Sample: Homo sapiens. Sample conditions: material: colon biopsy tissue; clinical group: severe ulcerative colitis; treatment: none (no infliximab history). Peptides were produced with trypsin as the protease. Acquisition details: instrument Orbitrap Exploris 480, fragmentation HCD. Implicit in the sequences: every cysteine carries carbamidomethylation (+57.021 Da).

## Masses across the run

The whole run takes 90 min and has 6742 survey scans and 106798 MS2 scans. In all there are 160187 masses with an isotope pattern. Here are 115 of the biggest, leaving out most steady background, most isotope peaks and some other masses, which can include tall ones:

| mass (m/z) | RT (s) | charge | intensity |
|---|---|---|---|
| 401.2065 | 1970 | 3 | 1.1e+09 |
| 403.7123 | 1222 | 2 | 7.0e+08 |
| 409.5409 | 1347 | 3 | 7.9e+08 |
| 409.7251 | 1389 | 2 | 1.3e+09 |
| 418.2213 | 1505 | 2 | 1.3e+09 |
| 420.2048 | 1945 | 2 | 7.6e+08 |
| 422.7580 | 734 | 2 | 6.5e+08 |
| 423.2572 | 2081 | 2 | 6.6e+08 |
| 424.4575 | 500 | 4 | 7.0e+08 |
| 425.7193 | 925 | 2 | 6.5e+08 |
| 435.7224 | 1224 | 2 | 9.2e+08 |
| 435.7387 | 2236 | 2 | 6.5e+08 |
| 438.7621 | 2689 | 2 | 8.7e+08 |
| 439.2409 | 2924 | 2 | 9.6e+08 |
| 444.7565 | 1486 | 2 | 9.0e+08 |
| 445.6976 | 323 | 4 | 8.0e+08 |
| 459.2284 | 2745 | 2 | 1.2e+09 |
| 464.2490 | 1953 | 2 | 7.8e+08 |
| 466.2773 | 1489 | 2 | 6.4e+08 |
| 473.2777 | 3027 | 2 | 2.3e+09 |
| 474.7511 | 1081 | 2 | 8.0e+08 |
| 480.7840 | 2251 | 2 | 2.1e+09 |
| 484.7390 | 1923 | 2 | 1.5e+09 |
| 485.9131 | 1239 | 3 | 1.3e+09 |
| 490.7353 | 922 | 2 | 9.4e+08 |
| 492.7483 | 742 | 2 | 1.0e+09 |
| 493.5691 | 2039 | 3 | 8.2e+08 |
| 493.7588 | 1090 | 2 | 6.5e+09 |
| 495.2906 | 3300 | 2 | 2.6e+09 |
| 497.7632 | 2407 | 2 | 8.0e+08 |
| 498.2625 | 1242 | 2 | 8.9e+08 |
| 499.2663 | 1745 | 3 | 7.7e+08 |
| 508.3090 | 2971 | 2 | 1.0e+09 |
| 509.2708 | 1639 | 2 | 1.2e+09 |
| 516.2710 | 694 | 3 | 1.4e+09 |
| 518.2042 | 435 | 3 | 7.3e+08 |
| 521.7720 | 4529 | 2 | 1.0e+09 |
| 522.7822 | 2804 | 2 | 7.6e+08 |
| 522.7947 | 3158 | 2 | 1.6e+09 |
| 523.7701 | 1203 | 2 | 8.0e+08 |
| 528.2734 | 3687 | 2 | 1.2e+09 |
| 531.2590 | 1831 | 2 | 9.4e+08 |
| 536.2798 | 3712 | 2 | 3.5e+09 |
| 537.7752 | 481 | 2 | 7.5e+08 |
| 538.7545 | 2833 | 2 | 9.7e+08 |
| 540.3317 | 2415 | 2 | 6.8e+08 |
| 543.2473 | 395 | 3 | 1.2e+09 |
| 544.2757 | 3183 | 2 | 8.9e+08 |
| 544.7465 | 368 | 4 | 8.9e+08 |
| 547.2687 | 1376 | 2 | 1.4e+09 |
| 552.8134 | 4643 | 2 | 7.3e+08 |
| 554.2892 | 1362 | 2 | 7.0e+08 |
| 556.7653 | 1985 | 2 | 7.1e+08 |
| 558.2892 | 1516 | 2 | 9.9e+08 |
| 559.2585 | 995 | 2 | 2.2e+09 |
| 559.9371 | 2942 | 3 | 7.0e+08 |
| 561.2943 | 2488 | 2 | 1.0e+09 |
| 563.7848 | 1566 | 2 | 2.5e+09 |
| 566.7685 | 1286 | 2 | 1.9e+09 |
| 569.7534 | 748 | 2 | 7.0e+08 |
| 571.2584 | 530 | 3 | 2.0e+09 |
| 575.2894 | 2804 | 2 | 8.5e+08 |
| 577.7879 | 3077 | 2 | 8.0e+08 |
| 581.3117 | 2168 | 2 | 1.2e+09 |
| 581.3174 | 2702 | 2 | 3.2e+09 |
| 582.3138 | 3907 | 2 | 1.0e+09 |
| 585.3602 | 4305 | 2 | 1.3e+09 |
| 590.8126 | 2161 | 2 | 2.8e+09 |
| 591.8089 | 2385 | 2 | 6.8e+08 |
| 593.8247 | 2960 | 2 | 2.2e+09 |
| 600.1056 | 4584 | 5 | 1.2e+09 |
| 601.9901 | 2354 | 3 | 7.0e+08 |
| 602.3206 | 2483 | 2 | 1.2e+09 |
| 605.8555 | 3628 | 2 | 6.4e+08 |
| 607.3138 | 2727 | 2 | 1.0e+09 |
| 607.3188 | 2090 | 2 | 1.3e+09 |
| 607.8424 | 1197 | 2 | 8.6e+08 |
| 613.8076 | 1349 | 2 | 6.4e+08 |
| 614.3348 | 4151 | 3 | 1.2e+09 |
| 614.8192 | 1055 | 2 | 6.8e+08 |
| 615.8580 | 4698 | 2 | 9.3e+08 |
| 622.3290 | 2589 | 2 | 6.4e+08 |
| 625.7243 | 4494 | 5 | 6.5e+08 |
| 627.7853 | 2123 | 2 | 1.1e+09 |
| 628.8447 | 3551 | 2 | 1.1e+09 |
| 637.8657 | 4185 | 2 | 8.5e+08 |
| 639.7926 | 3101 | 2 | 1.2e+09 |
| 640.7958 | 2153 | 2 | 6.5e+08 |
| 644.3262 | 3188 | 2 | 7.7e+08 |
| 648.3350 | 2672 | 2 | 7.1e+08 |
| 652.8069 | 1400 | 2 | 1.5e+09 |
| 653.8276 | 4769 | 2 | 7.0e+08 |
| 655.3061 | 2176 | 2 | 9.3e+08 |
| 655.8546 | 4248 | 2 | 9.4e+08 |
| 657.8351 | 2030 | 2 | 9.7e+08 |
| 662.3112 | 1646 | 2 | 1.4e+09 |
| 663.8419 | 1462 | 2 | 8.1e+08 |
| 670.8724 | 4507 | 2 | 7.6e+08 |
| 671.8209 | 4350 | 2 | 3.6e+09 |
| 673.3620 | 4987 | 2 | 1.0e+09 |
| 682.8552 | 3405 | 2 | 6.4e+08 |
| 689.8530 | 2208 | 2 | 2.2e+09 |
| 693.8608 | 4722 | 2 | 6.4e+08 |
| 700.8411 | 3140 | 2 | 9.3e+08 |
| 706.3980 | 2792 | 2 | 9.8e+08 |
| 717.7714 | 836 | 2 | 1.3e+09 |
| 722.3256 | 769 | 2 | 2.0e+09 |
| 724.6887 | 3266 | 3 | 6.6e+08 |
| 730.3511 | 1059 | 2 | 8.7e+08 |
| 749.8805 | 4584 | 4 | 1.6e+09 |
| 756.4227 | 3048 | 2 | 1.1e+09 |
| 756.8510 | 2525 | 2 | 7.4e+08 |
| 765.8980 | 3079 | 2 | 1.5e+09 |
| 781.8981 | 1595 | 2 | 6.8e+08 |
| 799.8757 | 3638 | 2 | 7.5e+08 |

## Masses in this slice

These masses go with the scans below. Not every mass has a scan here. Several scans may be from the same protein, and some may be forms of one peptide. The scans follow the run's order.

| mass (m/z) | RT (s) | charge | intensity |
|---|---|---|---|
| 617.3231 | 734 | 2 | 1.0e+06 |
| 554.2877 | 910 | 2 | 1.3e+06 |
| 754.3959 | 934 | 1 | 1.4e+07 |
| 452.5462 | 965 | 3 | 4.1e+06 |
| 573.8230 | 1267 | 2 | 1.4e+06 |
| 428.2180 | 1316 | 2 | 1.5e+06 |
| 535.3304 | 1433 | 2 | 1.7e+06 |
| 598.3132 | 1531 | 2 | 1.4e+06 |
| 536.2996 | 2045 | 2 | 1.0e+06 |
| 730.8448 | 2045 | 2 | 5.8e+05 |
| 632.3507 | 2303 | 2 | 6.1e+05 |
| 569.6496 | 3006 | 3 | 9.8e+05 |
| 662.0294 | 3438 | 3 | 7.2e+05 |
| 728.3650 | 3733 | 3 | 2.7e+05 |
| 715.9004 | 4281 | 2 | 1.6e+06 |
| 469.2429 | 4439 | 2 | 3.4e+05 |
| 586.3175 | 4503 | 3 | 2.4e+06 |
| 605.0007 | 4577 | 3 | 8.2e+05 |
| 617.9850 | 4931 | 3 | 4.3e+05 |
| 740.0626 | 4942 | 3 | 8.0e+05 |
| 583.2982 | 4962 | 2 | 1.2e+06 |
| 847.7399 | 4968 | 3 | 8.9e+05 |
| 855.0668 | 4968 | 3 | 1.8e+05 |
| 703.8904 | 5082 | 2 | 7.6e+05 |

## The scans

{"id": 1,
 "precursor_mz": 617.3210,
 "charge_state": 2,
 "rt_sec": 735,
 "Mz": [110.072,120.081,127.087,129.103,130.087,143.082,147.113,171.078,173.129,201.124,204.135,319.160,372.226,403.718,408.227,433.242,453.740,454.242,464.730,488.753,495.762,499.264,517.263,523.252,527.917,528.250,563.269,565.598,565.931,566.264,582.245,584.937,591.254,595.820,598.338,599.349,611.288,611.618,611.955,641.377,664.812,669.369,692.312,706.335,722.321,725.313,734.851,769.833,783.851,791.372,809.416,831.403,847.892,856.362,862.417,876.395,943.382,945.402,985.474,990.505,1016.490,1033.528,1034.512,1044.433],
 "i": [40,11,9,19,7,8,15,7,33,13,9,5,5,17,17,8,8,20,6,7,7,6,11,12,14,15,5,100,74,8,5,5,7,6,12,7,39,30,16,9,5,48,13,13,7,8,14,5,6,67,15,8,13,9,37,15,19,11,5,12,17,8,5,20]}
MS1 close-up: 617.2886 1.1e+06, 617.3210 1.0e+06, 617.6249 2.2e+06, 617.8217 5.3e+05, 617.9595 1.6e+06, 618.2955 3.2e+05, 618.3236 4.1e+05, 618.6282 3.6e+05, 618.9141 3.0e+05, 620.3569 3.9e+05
Candidate: TVK[+43.0058]AVEDEATK
Assignment confidence: fairly high, 90%
Interpreted peaks:
- y1-18, 129.103
- y1-17, 130.087
- y1, 147.113
- a2, 173.129
- b2, 201.124
- b3, 372.226
- y9^2, 517.263
- y5, 563.269
- y6, 692.312
- y8, 862.417
- y9-17, 1016.490
- y9, 1033.528

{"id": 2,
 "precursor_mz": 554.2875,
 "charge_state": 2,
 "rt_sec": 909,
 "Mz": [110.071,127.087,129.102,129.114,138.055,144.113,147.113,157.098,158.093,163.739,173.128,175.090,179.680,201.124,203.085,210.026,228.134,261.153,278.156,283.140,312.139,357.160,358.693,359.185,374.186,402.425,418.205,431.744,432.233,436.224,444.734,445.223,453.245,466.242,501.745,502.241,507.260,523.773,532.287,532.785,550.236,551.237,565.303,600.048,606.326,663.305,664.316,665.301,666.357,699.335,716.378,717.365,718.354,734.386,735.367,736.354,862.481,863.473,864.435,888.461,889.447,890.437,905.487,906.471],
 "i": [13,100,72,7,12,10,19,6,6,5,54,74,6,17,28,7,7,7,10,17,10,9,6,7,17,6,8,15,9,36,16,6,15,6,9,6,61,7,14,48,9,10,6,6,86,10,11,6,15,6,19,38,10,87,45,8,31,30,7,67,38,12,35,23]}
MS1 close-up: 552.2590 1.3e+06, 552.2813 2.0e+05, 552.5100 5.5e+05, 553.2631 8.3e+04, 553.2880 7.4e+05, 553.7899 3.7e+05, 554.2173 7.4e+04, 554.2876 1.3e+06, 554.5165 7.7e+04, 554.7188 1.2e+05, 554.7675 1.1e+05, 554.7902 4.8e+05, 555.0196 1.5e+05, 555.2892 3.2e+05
Candidate: AMK[+43.0058]QVAGTMK
Assignment confidence: fairly high, 90%
Interpreted peaks:
- y1-18, 129.102
- y1, 147.113
- a2, 175.090
- b2, 203.085
- int QV, 228.134
- y2, 278.156
- b3-17, 357.160
- y7-18^2, 358.693
- y7-17^2, 359.185
- b3, 374.186
- y4-18, 418.205
- y4, 436.224
- y8-17^2, 444.734
- y8^2, 453.245
- b4, 502.241
- y5, 507.260
- y6, 606.326
- y7-18, 716.378
- y7-17, 717.365
- y7, 734.386
- y8-17, 888.461
- y8, 905.487

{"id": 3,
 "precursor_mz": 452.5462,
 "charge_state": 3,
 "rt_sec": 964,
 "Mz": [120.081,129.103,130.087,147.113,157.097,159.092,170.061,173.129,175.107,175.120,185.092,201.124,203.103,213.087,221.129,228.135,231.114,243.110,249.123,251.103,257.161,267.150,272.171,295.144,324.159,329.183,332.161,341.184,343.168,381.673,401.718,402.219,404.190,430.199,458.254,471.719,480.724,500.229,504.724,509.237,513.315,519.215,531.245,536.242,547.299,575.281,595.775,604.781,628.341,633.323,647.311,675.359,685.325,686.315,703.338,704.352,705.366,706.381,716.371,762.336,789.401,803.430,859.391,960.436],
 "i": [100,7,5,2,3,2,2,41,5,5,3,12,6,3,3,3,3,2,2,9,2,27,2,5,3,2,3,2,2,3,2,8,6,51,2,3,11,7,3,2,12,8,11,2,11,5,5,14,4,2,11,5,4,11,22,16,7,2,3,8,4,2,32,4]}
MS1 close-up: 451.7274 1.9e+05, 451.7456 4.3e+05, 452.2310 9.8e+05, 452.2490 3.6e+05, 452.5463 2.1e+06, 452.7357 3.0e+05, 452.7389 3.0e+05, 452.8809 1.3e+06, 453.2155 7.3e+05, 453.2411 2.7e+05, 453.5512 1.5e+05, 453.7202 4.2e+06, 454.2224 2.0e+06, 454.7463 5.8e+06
Candidate: FFTTPDKDNDR
Assignment confidence: high, 99%
Interpreted peaks:
- imm. F, 120.081
- int TT-28, 175.107
- y1, 175.120
- int PD-28, 185.092
- int TT, 203.103
- int PD, 213.087
- int FT-28, 221.129
- int FT-18, 231.114
- int FT, 249.123
- y4-18^2, 251.103
- a2, 267.150
- b2, 295.144
- y5^2, 324.159
- int PDK, 341.184
- y6^2, 381.673
- y3, 404.190
- y7^2, 430.199
- y8-18^2, 471.719
- y8^2, 480.724
- y4, 519.215
- y9^2, 531.245
- y10-18^2, 595.775
- y10^2, 604.781
- y5, 647.311
- y6, 762.336
- y7, 859.391
- y8, 960.436

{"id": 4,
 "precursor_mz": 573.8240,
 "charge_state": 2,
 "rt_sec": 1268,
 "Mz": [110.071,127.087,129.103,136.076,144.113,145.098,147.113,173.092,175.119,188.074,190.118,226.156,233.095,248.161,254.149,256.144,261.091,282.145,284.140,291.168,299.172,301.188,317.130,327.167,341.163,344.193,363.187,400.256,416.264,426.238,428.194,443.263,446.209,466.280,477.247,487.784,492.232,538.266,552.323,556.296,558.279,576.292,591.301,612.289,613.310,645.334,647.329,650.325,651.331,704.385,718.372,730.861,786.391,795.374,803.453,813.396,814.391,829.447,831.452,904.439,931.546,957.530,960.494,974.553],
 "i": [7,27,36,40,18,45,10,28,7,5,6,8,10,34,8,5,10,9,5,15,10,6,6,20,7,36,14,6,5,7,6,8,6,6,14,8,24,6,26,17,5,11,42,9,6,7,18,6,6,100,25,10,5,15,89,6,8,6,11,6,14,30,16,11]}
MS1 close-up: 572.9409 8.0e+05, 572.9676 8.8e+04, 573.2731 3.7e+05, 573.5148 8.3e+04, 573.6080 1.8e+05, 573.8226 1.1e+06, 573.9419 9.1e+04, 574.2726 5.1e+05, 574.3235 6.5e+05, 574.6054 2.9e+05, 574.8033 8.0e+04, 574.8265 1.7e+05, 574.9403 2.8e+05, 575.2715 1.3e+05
Candidate: TAK[+43.0058]VLVEDTK
Assignment confidence: fairly high, 90%
Interpreted peaks:
- y1-18, 129.103
- a2, 145.098
- y1, 147.113
- b2, 173.092
- y2, 248.161
- b3-17, 327.167
- b3, 344.193
- y3, 363.187
- b4-17, 426.238
- b4, 443.263
- y8^2, 487.784
- y4, 492.232
- y5, 591.301
- y6, 704.385
- y7, 803.453
- y8-17, 957.530
- y8, 974.553

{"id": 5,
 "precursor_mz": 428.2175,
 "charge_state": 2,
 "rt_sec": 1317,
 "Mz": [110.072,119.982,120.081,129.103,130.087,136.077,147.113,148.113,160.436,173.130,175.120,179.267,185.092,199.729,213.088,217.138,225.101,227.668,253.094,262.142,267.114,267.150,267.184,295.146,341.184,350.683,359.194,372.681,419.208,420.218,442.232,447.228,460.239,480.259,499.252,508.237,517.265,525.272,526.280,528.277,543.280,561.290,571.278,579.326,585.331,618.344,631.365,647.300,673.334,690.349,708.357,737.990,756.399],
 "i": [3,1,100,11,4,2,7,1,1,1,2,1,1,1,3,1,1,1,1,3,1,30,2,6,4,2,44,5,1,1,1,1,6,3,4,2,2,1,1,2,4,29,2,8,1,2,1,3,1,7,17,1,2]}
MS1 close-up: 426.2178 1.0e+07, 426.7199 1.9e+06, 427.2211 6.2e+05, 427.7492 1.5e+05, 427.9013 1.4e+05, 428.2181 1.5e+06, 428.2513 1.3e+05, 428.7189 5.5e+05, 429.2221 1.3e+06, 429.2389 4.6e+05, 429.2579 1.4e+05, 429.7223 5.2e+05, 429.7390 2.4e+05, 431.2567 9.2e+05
Relative to scan 3, the neutral mass is about 500.20 Da lighter. Recurring here: scan 3's b2. Moved by the same mass: scan 3's y5 to 147.113 (y1 here), y6 to 262.142 (y2 here), y7 to 359.194 (y3 here), y8 to 460.239 (y4 here).
Candidate: FFTTPDK
Assignment confidence: high, 99%
Interpreted peaks:
- imm. F, 120.081
- y1-18, 129.103
- y1-17, 130.087
- y1, 147.113
- int PD-28, 185.092
- int PD, 213.088
- y2, 262.142
- a2, 267.150
- b2, 295.146
- y3-18, 341.184
- y3, 359.194
- p-18^2, 419.208
- y4-18, 442.232
- int FTTP, 447.228
- y4, 460.239
- y5-18, 543.280
- y5, 561.290
- y6-18, 690.349
- y6, 708.357

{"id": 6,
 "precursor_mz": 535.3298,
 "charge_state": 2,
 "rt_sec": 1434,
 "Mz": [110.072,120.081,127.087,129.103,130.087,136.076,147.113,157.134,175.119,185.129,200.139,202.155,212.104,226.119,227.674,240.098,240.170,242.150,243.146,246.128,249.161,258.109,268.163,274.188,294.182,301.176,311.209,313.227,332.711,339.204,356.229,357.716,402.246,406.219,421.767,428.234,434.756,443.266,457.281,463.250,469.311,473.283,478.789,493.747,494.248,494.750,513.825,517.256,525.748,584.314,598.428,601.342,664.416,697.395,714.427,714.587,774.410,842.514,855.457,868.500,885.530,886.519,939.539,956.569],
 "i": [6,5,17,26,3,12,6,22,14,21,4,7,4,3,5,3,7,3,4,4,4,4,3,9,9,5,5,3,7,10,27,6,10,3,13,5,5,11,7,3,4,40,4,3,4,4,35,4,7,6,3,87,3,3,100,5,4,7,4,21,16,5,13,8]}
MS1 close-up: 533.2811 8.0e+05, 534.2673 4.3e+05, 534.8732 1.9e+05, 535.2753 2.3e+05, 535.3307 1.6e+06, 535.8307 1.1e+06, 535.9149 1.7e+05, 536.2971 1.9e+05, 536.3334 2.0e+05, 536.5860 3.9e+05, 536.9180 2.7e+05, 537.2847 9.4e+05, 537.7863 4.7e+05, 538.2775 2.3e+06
Candidate: LAK[+43.0058]LQAQVR
Assignment confidence: fairly high, 90%
Interpreted peaks:
- a2, 157.134
- y1, 175.119
- b2, 185.129
- int LQ, 242.150
- int AK[+43.0058], 243.146
- y2, 274.188
- y5^2, 301.176
- b3-17, 339.204
- b3, 356.229
- y6^2, 357.716
- y3, 402.246
- y7-17^2, 434.756
- y7^2, 443.266
- b4, 469.311
- y4, 473.283
- y8^2, 478.789
- y5-17, 584.314
- y5, 601.342
- y6-17, 697.395
- y6, 714.427
- y7-17, 868.500
- y7, 885.530
- y8-17, 939.539
- y8, 956.569

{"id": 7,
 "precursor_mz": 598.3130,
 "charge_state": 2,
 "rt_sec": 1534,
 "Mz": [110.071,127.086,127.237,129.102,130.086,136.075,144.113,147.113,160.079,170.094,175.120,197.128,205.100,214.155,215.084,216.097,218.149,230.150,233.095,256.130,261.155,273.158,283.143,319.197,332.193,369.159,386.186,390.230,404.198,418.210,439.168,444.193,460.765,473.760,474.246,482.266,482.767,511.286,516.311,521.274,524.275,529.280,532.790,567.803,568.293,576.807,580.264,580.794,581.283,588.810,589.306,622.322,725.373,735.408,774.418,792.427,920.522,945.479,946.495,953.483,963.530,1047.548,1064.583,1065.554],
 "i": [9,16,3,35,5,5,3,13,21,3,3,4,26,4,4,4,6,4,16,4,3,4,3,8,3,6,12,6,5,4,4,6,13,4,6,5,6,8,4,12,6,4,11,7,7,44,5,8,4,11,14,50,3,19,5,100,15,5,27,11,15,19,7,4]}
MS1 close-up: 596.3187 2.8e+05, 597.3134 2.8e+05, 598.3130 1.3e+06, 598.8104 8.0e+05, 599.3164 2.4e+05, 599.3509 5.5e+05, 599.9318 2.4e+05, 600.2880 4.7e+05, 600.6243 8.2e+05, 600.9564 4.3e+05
Candidate: MTK[+43.0058]GITMATAK
Assignment confidence: fairly high, 90%
Interpreted peaks:
- y1-18, 129.102
- y1-17, 130.086
- y1, 147.113
- a2, 205.100
- b2-18, 215.084
- y2, 218.149
- b2, 233.095
- y3, 319.197
- b3-18, 386.186
- y4, 390.230
- b3, 404.198
- b4-17, 444.193
- y9-17^2, 473.760
- y9^2, 482.266
- y9^2+i, 482.767
- y5, 521.274
- y10-17^2, 524.275
- y10^2, 532.790
- p-18^2, 589.306
- y6, 622.322
- y7, 735.408
- y8-18, 774.418
- y8, 792.427
- y9-17, 946.495
- y9, 963.530
- y10-17, 1047.548
- y10, 1064.583

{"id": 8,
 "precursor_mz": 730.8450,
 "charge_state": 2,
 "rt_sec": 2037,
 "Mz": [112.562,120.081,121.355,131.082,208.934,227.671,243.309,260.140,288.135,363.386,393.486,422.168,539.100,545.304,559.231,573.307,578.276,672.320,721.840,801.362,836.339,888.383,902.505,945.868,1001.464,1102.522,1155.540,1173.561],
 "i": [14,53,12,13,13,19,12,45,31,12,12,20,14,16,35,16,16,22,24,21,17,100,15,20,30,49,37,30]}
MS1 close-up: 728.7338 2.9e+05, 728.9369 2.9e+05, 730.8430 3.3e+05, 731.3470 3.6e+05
Candidate: unassigned

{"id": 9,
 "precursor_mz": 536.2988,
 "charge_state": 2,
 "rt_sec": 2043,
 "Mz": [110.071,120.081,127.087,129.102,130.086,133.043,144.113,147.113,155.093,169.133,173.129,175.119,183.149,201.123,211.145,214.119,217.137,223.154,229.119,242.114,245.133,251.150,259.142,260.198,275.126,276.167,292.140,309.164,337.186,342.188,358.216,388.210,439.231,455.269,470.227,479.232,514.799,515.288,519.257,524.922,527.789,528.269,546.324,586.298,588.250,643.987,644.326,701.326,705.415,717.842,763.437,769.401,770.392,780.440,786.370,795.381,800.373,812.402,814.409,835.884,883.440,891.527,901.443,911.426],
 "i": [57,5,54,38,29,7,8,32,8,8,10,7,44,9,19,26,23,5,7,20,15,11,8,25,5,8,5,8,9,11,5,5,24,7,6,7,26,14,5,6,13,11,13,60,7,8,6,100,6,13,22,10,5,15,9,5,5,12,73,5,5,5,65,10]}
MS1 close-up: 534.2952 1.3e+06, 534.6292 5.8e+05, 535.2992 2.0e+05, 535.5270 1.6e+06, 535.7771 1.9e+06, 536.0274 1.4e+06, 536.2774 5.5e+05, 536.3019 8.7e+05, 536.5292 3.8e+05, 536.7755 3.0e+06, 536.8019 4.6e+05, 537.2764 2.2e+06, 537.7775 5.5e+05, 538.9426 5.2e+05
Candidate: HK[+43.0058]AGFLDLK
Assignment confidence: low, 50%
Alternatives: [+43.0058]-HKAGFLDLK - low, 40%
The fragments leave the site open.
Interpreted peaks, taking the likeliest candidate:
- imm. H, 110.071
- imm. F, 120.081
- y1-18, 129.102
- y1-17, 130.086
- y1, 147.113
- y2, 260.198
- b2-17, 292.140
- b2, 309.164
- p-17^2, 527.789
- y7, 763.437
- b7-17, 795.381
- b7, 812.402

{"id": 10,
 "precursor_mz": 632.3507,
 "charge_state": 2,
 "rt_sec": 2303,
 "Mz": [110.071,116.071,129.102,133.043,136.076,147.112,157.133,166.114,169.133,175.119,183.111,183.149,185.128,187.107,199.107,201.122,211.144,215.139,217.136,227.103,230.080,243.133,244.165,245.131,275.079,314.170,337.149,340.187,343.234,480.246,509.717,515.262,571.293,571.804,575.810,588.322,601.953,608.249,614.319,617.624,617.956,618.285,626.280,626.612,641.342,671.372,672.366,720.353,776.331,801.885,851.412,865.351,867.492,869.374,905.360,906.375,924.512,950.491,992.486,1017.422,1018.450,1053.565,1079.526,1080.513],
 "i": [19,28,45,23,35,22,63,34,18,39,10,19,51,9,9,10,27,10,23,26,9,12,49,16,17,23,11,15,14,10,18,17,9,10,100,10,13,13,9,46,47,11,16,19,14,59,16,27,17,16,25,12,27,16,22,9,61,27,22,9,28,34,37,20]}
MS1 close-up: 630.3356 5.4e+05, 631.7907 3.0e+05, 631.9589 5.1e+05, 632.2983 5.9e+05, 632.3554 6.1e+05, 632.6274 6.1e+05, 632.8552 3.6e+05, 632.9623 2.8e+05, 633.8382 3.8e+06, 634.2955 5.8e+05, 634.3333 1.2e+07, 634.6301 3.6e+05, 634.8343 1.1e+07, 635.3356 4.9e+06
Candidate: LPEGPVPEGAGLK
Assignment confidence: high, 99%
Interpreted peaks:
- y1-18, 129.102
- y1, 147.112
- a2, 183.149
- b2, 211.144
- b3, 340.187
- int PEGPV, 480.246
- y12^2, 575.810
- y7, 671.372
- b7-18, 672.366
- y9, 867.492
- y10, 924.512
- y11, 1053.565

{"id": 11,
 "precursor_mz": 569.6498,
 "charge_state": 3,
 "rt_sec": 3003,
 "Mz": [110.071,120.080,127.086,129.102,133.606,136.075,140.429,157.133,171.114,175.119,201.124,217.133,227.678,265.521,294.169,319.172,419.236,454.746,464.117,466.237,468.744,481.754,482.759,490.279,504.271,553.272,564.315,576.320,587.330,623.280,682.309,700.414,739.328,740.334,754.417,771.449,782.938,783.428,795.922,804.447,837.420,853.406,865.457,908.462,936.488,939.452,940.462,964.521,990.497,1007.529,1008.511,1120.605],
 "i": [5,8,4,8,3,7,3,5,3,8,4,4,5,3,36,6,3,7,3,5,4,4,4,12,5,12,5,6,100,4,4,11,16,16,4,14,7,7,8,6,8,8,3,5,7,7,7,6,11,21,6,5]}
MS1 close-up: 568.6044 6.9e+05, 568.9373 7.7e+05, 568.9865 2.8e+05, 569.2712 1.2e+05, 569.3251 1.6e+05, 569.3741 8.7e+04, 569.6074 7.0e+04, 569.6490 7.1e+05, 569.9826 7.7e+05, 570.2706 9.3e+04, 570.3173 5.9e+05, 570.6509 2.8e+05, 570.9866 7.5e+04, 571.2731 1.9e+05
Candidate: VGK[+43.0058]VEHGSVALPAIMR
Assignment confidence: low, 60%
Alternatives: [+43.0058]-VGKVEHGSVALPAIMR - very low, 25%
The fragments leave the site open.
Interpreted peaks, taking the likeliest candidate:
- imm. H, 110.071
- a2, 129.102
- int VA, 171.114
- y1, 175.119
- y5^2, 294.169
- y3, 419.236
- b9^2, 468.744
- y4, 490.279
- b10^2, 504.271
- y11^2, 576.320
- y5, 587.330
- y6, 700.414
- y7-17, 754.417
- y7, 771.449
- y15-17^2, 795.922
- y15^2, 804.447
- b8, 837.420
- b9, 936.488
- b10-17, 990.497
- b10, 1007.529
- b11, 1120.605

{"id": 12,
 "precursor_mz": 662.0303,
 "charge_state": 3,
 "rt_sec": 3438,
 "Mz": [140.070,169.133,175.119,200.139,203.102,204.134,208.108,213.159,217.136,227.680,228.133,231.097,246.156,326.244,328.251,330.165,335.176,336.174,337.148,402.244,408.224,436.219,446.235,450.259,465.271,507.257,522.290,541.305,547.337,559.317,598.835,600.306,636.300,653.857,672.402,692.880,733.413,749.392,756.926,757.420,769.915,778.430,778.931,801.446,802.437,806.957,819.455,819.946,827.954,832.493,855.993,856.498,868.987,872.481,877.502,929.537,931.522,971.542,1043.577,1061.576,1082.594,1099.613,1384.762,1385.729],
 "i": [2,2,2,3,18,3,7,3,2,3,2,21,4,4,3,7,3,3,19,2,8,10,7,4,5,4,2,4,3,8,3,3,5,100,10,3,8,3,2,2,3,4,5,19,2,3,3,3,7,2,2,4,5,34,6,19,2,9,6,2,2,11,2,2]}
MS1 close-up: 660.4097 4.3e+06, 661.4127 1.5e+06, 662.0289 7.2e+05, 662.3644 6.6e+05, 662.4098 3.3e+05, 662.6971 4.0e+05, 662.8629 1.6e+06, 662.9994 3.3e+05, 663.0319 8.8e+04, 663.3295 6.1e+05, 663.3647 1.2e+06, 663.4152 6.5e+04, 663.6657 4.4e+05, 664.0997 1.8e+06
Candidate: TEVVK[+43.0058]NNLNPVWRPFK
Assignment confidence: fairly high, 90%
Interpreted peaks:
- a2, 203.102
- b2, 231.097
- b3, 330.165
- y6-17^2, 408.224
- y7^2, 465.271
- y8^2, 522.290
- y4, 547.337
- y11^2, 692.880
- y5, 733.413
- y12-17^2, 769.915
- y12^2, 778.430
- y12^2+i, 778.931
- y13-17^2, 819.455
- y13^2, 827.954
- y6, 832.493
- y14-17^2, 868.987
- y14^2, 877.502
- y7, 929.537
- y8, 1043.577
- y11, 1384.762

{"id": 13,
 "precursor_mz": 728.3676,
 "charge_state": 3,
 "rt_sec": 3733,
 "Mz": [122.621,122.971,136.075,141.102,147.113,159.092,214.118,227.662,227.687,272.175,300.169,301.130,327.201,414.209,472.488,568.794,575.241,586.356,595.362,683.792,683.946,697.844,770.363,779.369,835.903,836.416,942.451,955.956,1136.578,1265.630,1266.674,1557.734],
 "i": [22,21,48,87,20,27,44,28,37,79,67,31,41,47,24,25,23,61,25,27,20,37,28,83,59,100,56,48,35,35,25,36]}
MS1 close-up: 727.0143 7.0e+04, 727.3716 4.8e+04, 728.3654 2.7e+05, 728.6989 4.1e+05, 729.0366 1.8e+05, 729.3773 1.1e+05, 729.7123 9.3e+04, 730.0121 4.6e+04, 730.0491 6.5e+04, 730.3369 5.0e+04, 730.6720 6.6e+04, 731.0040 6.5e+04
Candidate: IWNVIYEEN[+0.9840]CFKPQTIK
Assignment confidence: fairly high, 95%
Interpreted peaks:
- imm. Y, 136.075
- y1, 147.113
- imm. W, 159.092
- int NV, 214.118
- a2, 272.175
- b2, 300.169
- int WN, 301.130
- int NVI, 327.201
- b3, 414.209
- y9^2, 568.794
- y5, 586.356
- y11^2, 697.844
- y12-18^2, 770.363
- y12^2, 779.369
- y13^2, 835.903
- y15^2, 942.451
- y9, 1136.578
- y10, 1265.630
- y12, 1557.734

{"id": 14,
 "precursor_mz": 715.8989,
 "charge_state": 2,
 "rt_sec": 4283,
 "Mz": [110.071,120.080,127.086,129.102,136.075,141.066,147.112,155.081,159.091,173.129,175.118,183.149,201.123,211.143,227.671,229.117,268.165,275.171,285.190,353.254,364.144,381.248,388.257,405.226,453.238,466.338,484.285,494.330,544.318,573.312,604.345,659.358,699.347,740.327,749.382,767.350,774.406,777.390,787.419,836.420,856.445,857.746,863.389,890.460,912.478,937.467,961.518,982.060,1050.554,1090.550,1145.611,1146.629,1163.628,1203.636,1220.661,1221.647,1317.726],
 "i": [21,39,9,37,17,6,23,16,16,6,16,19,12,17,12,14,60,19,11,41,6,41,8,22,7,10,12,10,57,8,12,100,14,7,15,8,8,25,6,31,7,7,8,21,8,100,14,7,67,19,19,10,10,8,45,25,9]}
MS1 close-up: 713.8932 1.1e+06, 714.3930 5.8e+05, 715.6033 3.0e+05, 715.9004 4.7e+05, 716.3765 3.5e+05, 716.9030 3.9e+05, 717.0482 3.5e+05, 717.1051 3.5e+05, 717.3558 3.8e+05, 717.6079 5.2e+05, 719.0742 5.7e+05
Candidate: LPGLITSMETIGAK
Assignment confidence: high, 99%
Interpreted peaks:
- int PG-28, 127.086
- y1-18, 129.102
- y1, 147.112
- int PG, 155.081
- a2, 183.149
- y2-17, 201.123
- b2, 211.143
- b3, 268.165
- y3, 275.171
- a4, 353.254
- b4, 381.248
- y4, 388.257
- a5, 466.338
- b5, 494.330
- y11-18^2, 573.312
- y13^2, 659.358
- y7, 749.382
- y8, 836.420
- y9, 937.467
- y10, 1050.554
- y11-18, 1145.611
- y11-17, 1146.629
- y11, 1163.628
- y12-17, 1203.636
- y12, 1220.661
- y13, 1317.726

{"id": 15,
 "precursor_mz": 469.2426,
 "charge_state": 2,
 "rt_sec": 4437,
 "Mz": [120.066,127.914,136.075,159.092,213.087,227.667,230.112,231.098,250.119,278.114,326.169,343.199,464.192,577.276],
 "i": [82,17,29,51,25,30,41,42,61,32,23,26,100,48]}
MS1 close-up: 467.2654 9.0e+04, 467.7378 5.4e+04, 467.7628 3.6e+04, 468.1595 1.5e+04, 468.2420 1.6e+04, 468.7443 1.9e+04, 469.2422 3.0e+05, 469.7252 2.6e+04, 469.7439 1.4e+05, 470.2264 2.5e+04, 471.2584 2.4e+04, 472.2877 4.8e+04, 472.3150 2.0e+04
Candidate: NYWLLQT
Assignment confidence: high, 99%
Interpreted peaks:
- y1, 120.066
- imm. Y, 136.075
- imm. W, 159.092
- y2-18, 230.112
- y2-17, 231.098
- a2, 250.119
- b2, 278.114
- y3-18, 343.199
- b3, 464.192
- b4, 577.276

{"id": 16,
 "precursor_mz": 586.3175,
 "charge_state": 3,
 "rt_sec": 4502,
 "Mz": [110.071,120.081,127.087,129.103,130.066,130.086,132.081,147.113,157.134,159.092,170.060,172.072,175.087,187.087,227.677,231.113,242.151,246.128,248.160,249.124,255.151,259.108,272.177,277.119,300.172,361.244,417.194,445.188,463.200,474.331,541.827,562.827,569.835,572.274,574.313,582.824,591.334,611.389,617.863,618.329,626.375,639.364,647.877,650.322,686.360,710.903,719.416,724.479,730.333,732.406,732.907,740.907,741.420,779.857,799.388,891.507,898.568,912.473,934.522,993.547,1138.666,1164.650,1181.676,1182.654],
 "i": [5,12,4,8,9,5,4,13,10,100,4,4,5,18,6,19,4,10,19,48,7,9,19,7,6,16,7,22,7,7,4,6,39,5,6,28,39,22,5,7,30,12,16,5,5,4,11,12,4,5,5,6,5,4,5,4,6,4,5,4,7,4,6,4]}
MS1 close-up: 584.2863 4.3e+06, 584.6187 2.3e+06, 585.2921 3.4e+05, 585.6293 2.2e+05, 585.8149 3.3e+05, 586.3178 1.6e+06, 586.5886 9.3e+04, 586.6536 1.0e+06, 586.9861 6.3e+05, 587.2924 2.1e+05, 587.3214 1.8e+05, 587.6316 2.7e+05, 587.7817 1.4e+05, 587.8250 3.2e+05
Candidate: EFWLGNDK[+43.0058]IHLLTK
Assignment confidence: fairly high, 85%
Interpreted peaks:
- imm. H, 110.071
- imm. F, 120.081
- y1-18, 129.103
- y1-17, 130.086
- y1, 147.113
- imm. W, 159.092
- int GN, 172.072
- y2, 248.160
- a2, 249.124
- b2-18, 259.108
- int WL-28, 272.177
- b2, 277.119
- int WL, 300.172
- y3, 361.244
- b3-18, 445.188
- b3, 463.200
- y4, 474.331
- y9^2, 562.827
- y10-17^2, 582.824
- y10^2, 591.334
- y5, 611.389
- y11-17^2, 639.364
- y11^2, 647.877
- y6, 724.479
- b6-17, 730.333
- y12-17^2, 732.406
- y12-17^2+i, 732.907
- y12^2, 740.907
- y10-17, 1164.650
- y10, 1181.676

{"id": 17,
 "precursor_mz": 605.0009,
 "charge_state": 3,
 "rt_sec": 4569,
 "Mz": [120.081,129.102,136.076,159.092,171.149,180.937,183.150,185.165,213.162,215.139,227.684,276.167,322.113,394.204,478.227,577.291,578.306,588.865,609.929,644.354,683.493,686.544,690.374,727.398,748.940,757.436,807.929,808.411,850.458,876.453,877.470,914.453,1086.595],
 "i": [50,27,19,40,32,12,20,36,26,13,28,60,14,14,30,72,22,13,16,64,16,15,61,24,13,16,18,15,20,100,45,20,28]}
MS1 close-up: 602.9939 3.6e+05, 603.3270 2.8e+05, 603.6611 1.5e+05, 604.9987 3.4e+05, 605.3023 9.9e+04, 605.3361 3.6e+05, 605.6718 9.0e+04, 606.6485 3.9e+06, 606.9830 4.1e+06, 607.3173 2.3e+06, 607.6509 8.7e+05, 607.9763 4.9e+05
Candidate: IVEGISQPIWLVSDTR
Assignment confidence: high, 99%
Interpreted peaks:
- imm. W, 159.092
- a2, 185.165
- b2, 213.162
- y2, 276.167
- y4, 478.227
- y5, 577.291
- y6, 690.374
- b7, 727.398
- y15^2, 850.458
- y7, 876.453
- y9, 1086.595

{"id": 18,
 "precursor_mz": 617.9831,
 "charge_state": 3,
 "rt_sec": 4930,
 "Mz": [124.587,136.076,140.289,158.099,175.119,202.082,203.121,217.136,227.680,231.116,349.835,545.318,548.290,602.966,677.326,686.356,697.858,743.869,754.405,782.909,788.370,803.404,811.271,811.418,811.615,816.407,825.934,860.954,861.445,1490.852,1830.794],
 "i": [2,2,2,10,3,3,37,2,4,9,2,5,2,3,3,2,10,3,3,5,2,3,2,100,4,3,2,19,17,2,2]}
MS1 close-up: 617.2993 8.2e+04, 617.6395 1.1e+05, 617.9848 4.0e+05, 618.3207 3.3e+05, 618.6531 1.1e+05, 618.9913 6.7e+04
Candidate: MVGGIAQIIAAQEEMLR + a sodium ion in place of a proton (+21.982 Da) (site open)
Assignment confidence: low, 40%
Interpreted peaks:
- y1, 175.119
- a2, 203.121
- b2, 231.116
- y4, 548.290
- y12^2, 697.858
- y13^2, 754.405
- y14^2, 782.909
- y15^2, 811.418
- y16^2, 860.954

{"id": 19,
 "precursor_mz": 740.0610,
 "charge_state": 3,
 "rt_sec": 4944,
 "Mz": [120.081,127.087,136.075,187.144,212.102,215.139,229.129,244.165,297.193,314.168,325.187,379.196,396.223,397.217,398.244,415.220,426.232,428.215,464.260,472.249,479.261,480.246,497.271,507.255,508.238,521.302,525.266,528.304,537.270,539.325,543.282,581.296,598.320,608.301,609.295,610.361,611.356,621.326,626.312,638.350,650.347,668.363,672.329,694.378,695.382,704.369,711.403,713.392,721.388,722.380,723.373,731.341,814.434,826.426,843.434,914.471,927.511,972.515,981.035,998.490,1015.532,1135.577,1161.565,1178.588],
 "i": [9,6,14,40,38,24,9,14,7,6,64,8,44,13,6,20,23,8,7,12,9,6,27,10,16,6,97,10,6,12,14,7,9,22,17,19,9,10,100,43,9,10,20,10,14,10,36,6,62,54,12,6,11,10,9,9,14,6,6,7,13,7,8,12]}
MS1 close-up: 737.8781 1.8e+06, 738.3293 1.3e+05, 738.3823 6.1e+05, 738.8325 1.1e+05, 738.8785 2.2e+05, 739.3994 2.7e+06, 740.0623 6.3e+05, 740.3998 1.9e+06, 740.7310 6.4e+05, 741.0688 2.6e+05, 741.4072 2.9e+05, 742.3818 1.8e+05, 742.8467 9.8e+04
Candidate: TLAESALQLLYTAK[+43.0058]EAGGNPK
Assignment confidence: fairly high, 90%
Interpreted peaks:
- imm. Y, 136.075
- a2, 187.144
- b2, 215.139
- y2, 244.165
- int LAE, 314.168
- y4-18, 397.217
- b4, 415.220
- y5, 472.249
- int YTAK[+43.0058], 507.255
- y6, 543.282
- b7-18, 668.363
- y7, 672.329
- y13-17^2, 694.378
- b8, 814.434
- y8, 843.434
- y9, 914.471
- b9, 927.511
- y10-17, 998.490
- y10, 1015.532
- y11-17, 1161.565
- y11, 1178.588

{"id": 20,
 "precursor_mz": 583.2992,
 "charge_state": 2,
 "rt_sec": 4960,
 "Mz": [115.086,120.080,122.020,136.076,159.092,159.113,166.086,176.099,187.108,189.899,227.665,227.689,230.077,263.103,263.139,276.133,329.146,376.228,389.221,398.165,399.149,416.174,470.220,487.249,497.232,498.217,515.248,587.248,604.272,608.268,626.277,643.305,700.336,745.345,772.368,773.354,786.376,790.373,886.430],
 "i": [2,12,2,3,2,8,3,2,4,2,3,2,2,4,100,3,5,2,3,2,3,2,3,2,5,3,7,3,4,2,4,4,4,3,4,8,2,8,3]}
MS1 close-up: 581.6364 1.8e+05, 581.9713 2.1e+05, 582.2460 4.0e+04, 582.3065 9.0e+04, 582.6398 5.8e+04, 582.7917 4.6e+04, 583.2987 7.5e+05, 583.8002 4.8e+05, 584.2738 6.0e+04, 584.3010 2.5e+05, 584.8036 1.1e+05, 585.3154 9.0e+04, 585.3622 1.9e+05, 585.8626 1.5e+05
Candidate: SVDNVQFLPF
Assignment confidence: high, 99%
Interpreted peaks:
- imm. F, 120.080
- a2, 159.113
- y1, 166.086
- b2, 187.108
- int DN, 230.077
- y2, 263.139
- int QF, 276.133
- int VDN, 329.146
- int QFL, 389.221
- b4-18, 398.165
- b4-17, 399.149
- b4, 416.174
- a5, 487.249
- b5-18, 497.232
- b5-17, 498.217
- b5, 515.248
- b6-17, 626.277
- b6, 643.305
- b7-18, 772.368
- b7, 790.373
- b8-17, 886.430

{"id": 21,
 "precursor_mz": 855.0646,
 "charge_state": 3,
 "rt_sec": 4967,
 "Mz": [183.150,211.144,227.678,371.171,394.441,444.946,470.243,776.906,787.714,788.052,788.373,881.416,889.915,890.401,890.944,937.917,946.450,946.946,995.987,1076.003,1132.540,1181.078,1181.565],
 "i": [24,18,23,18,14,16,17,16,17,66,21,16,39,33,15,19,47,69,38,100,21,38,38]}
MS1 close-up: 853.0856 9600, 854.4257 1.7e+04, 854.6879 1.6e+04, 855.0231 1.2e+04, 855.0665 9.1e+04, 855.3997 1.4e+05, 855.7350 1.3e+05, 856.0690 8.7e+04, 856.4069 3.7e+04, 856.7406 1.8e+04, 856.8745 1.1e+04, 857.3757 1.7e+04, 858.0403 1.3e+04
Candidate: none found

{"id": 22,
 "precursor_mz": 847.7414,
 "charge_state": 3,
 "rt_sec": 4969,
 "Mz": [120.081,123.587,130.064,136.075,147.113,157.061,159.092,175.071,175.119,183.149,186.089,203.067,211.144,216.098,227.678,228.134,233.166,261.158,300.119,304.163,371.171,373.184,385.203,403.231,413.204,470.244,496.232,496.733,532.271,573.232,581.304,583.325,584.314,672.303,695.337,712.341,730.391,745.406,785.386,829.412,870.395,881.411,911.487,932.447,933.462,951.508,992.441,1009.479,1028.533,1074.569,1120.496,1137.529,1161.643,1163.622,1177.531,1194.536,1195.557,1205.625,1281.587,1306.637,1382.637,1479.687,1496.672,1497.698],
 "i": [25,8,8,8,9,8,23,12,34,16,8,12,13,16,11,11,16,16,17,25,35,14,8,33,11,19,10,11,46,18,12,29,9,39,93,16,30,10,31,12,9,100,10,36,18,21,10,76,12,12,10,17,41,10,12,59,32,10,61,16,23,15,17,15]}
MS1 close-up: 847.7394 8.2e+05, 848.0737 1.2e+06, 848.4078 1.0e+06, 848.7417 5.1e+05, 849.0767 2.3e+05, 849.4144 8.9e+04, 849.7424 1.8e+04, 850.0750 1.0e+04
Candidate: SDPLCVLFLNTSGQQWYEVER
Assignment confidence: high, 99%
Interpreted peaks:
- imm. F, 120.081
- imm. Y, 136.075
- imm. W, 159.092
- a2, 175.071
- y1, 175.119
- int PL-28, 183.149
- int GQ, 186.089
- b2, 203.067
- int PL, 211.144
- int NT, 216.098
- int LN, 228.134
- int LF-28, 233.166
- int LF, 261.158
- b3, 300.119
- y2, 304.163
- y3, 403.231
- b4, 413.204
- int PLCV, 470.244
- y7-18^2, 496.232
- y7-17^2, 496.733
- y4, 532.271
- b5, 573.232
- int PLCVL, 583.325
- b6, 672.303
- y5, 695.337
- int PLCVLF, 730.391
- b7, 785.386
- y14-17^2, 870.395
- y6, 881.411
- b8, 932.447
- y7-17, 992.441
- y7, 1009.479
- y8-17, 1120.496
- y8, 1137.529
- y9-17, 1177.531
- y9, 1194.536
- y10, 1281.587
- y11, 1382.637
- y12, 1496.672

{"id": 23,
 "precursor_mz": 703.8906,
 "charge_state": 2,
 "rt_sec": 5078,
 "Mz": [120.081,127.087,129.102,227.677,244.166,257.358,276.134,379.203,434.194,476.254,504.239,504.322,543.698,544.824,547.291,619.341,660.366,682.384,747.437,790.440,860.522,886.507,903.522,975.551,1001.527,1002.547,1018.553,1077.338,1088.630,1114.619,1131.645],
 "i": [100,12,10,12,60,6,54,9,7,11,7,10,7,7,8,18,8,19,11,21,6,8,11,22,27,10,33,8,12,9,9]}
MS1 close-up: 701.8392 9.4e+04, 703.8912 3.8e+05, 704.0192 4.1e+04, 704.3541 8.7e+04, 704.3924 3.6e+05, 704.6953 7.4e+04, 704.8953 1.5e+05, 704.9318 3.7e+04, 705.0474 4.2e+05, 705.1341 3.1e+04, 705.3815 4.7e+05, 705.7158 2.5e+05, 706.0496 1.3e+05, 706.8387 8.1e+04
Candidate: AGFLDLK[+43.0058]DFLPK
Assignment confidence: fairly high, 90%
Interpreted peaks:
- imm. F, 120.081
- y1-18, 129.102
- y2, 244.166
- b3, 276.134
- b5, 504.239
- y4, 504.322
- y5, 619.341
- y6, 790.440
- y7-17, 886.507
- y7, 903.522
- y8-17, 1001.527
- y8, 1018.553
- y9-17, 1114.619
- y9, 1131.645

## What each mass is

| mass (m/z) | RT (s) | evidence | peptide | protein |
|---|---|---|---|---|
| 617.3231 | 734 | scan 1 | TVK[+43.0058]AVEDEATK | TLN1 |
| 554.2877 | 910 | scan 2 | AMK[+43.0058]QVAGTMK | ATP5F1A |
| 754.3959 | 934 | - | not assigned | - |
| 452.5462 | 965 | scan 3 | FFTTPDKDNDR | FGL2 |
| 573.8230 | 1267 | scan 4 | TAK[+43.0058]VLVEDTK | TLN1 |
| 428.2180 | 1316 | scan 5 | FFTTPDK | FGL2 |
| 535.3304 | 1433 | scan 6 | LAK[+43.0058]LQAQVR | BTF3 (or a close relative) |
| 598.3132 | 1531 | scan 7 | MTK[+43.0058]GITMATAK | TLN1 (or a close relative) |
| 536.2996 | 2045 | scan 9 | HK[+43.0058]AGFLDLK (site uncertain) | TLN1 |
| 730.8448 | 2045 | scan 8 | not assigned | - |
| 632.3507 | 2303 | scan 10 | LPEGPVPEGAGLK | AHNAK2 |
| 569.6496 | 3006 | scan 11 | VGK[+43.0058]VEHGSVALPAIMR (site uncertain) | TLN1 |
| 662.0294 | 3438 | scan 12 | TEVVK[+43.0058]NNLNPVWRPFK | CPNE3 |
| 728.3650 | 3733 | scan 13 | IWNVIYEEN[+0.9840]CFKPQTIK | ERO1A |
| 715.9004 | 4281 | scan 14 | LPGLITSMETIGAK | EXOC7 |
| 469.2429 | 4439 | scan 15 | NYWLLQT | SLC50A1 |
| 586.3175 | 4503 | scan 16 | EFWLGNDK[+43.0058]IHLLTK | FGL2 |
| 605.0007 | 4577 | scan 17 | IVEGISQPIWLVSDTR | PMVK |
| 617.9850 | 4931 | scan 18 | MVGGIAQIIAAQEEMLR with a sodium ion in place of a proton (+21.982 Da) (unlocalised) (only a guess) | TLN1, if the peptide is right |
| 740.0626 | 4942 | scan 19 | TLAESALQLLYTAK[+43.0058]EAGGNPK | TLN1 |
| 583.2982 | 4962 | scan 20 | SVDNVQFLPF | SLC50A1 |
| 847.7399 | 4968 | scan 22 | SDPLCVLFLNTSGQQWYEVER | CPNE3 |
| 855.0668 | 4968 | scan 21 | not assigned | - |
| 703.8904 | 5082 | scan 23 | AGFLDLK[+43.0058]DFLPK | TLN1 |

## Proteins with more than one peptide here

- Scans 1, 4, 7, 9, 11, 19 and 23: 7 peptides of Talin-1 (TLN1, Q9Y490). These scans cover residues 255-268, 439-454, 1767-1787, 2022-2031, 2131-2141 and 2178-2188 of its 2541 residues. 1 of the peptides could also come from a close relative. Scan 18 may belong here too.
- Scans 3, 5 and 16: 3 peptides of Fibroleukin (FGL2, Q14314). These scans cover residues 281-294 and 355-365 of its 439 residues.
- Scans 12 and 22: 2 peptides of Copine-3 (CPNE3, O75131). These scans cover residues 27-47 and 180-195 of its 537 residues.
- Scans 15 and 20: 2 peptides of Sugar transporter SWEET1 (SLC50A1, Q9BRV3). These scans cover residues 38-47 and 215-221 of its 221 residues.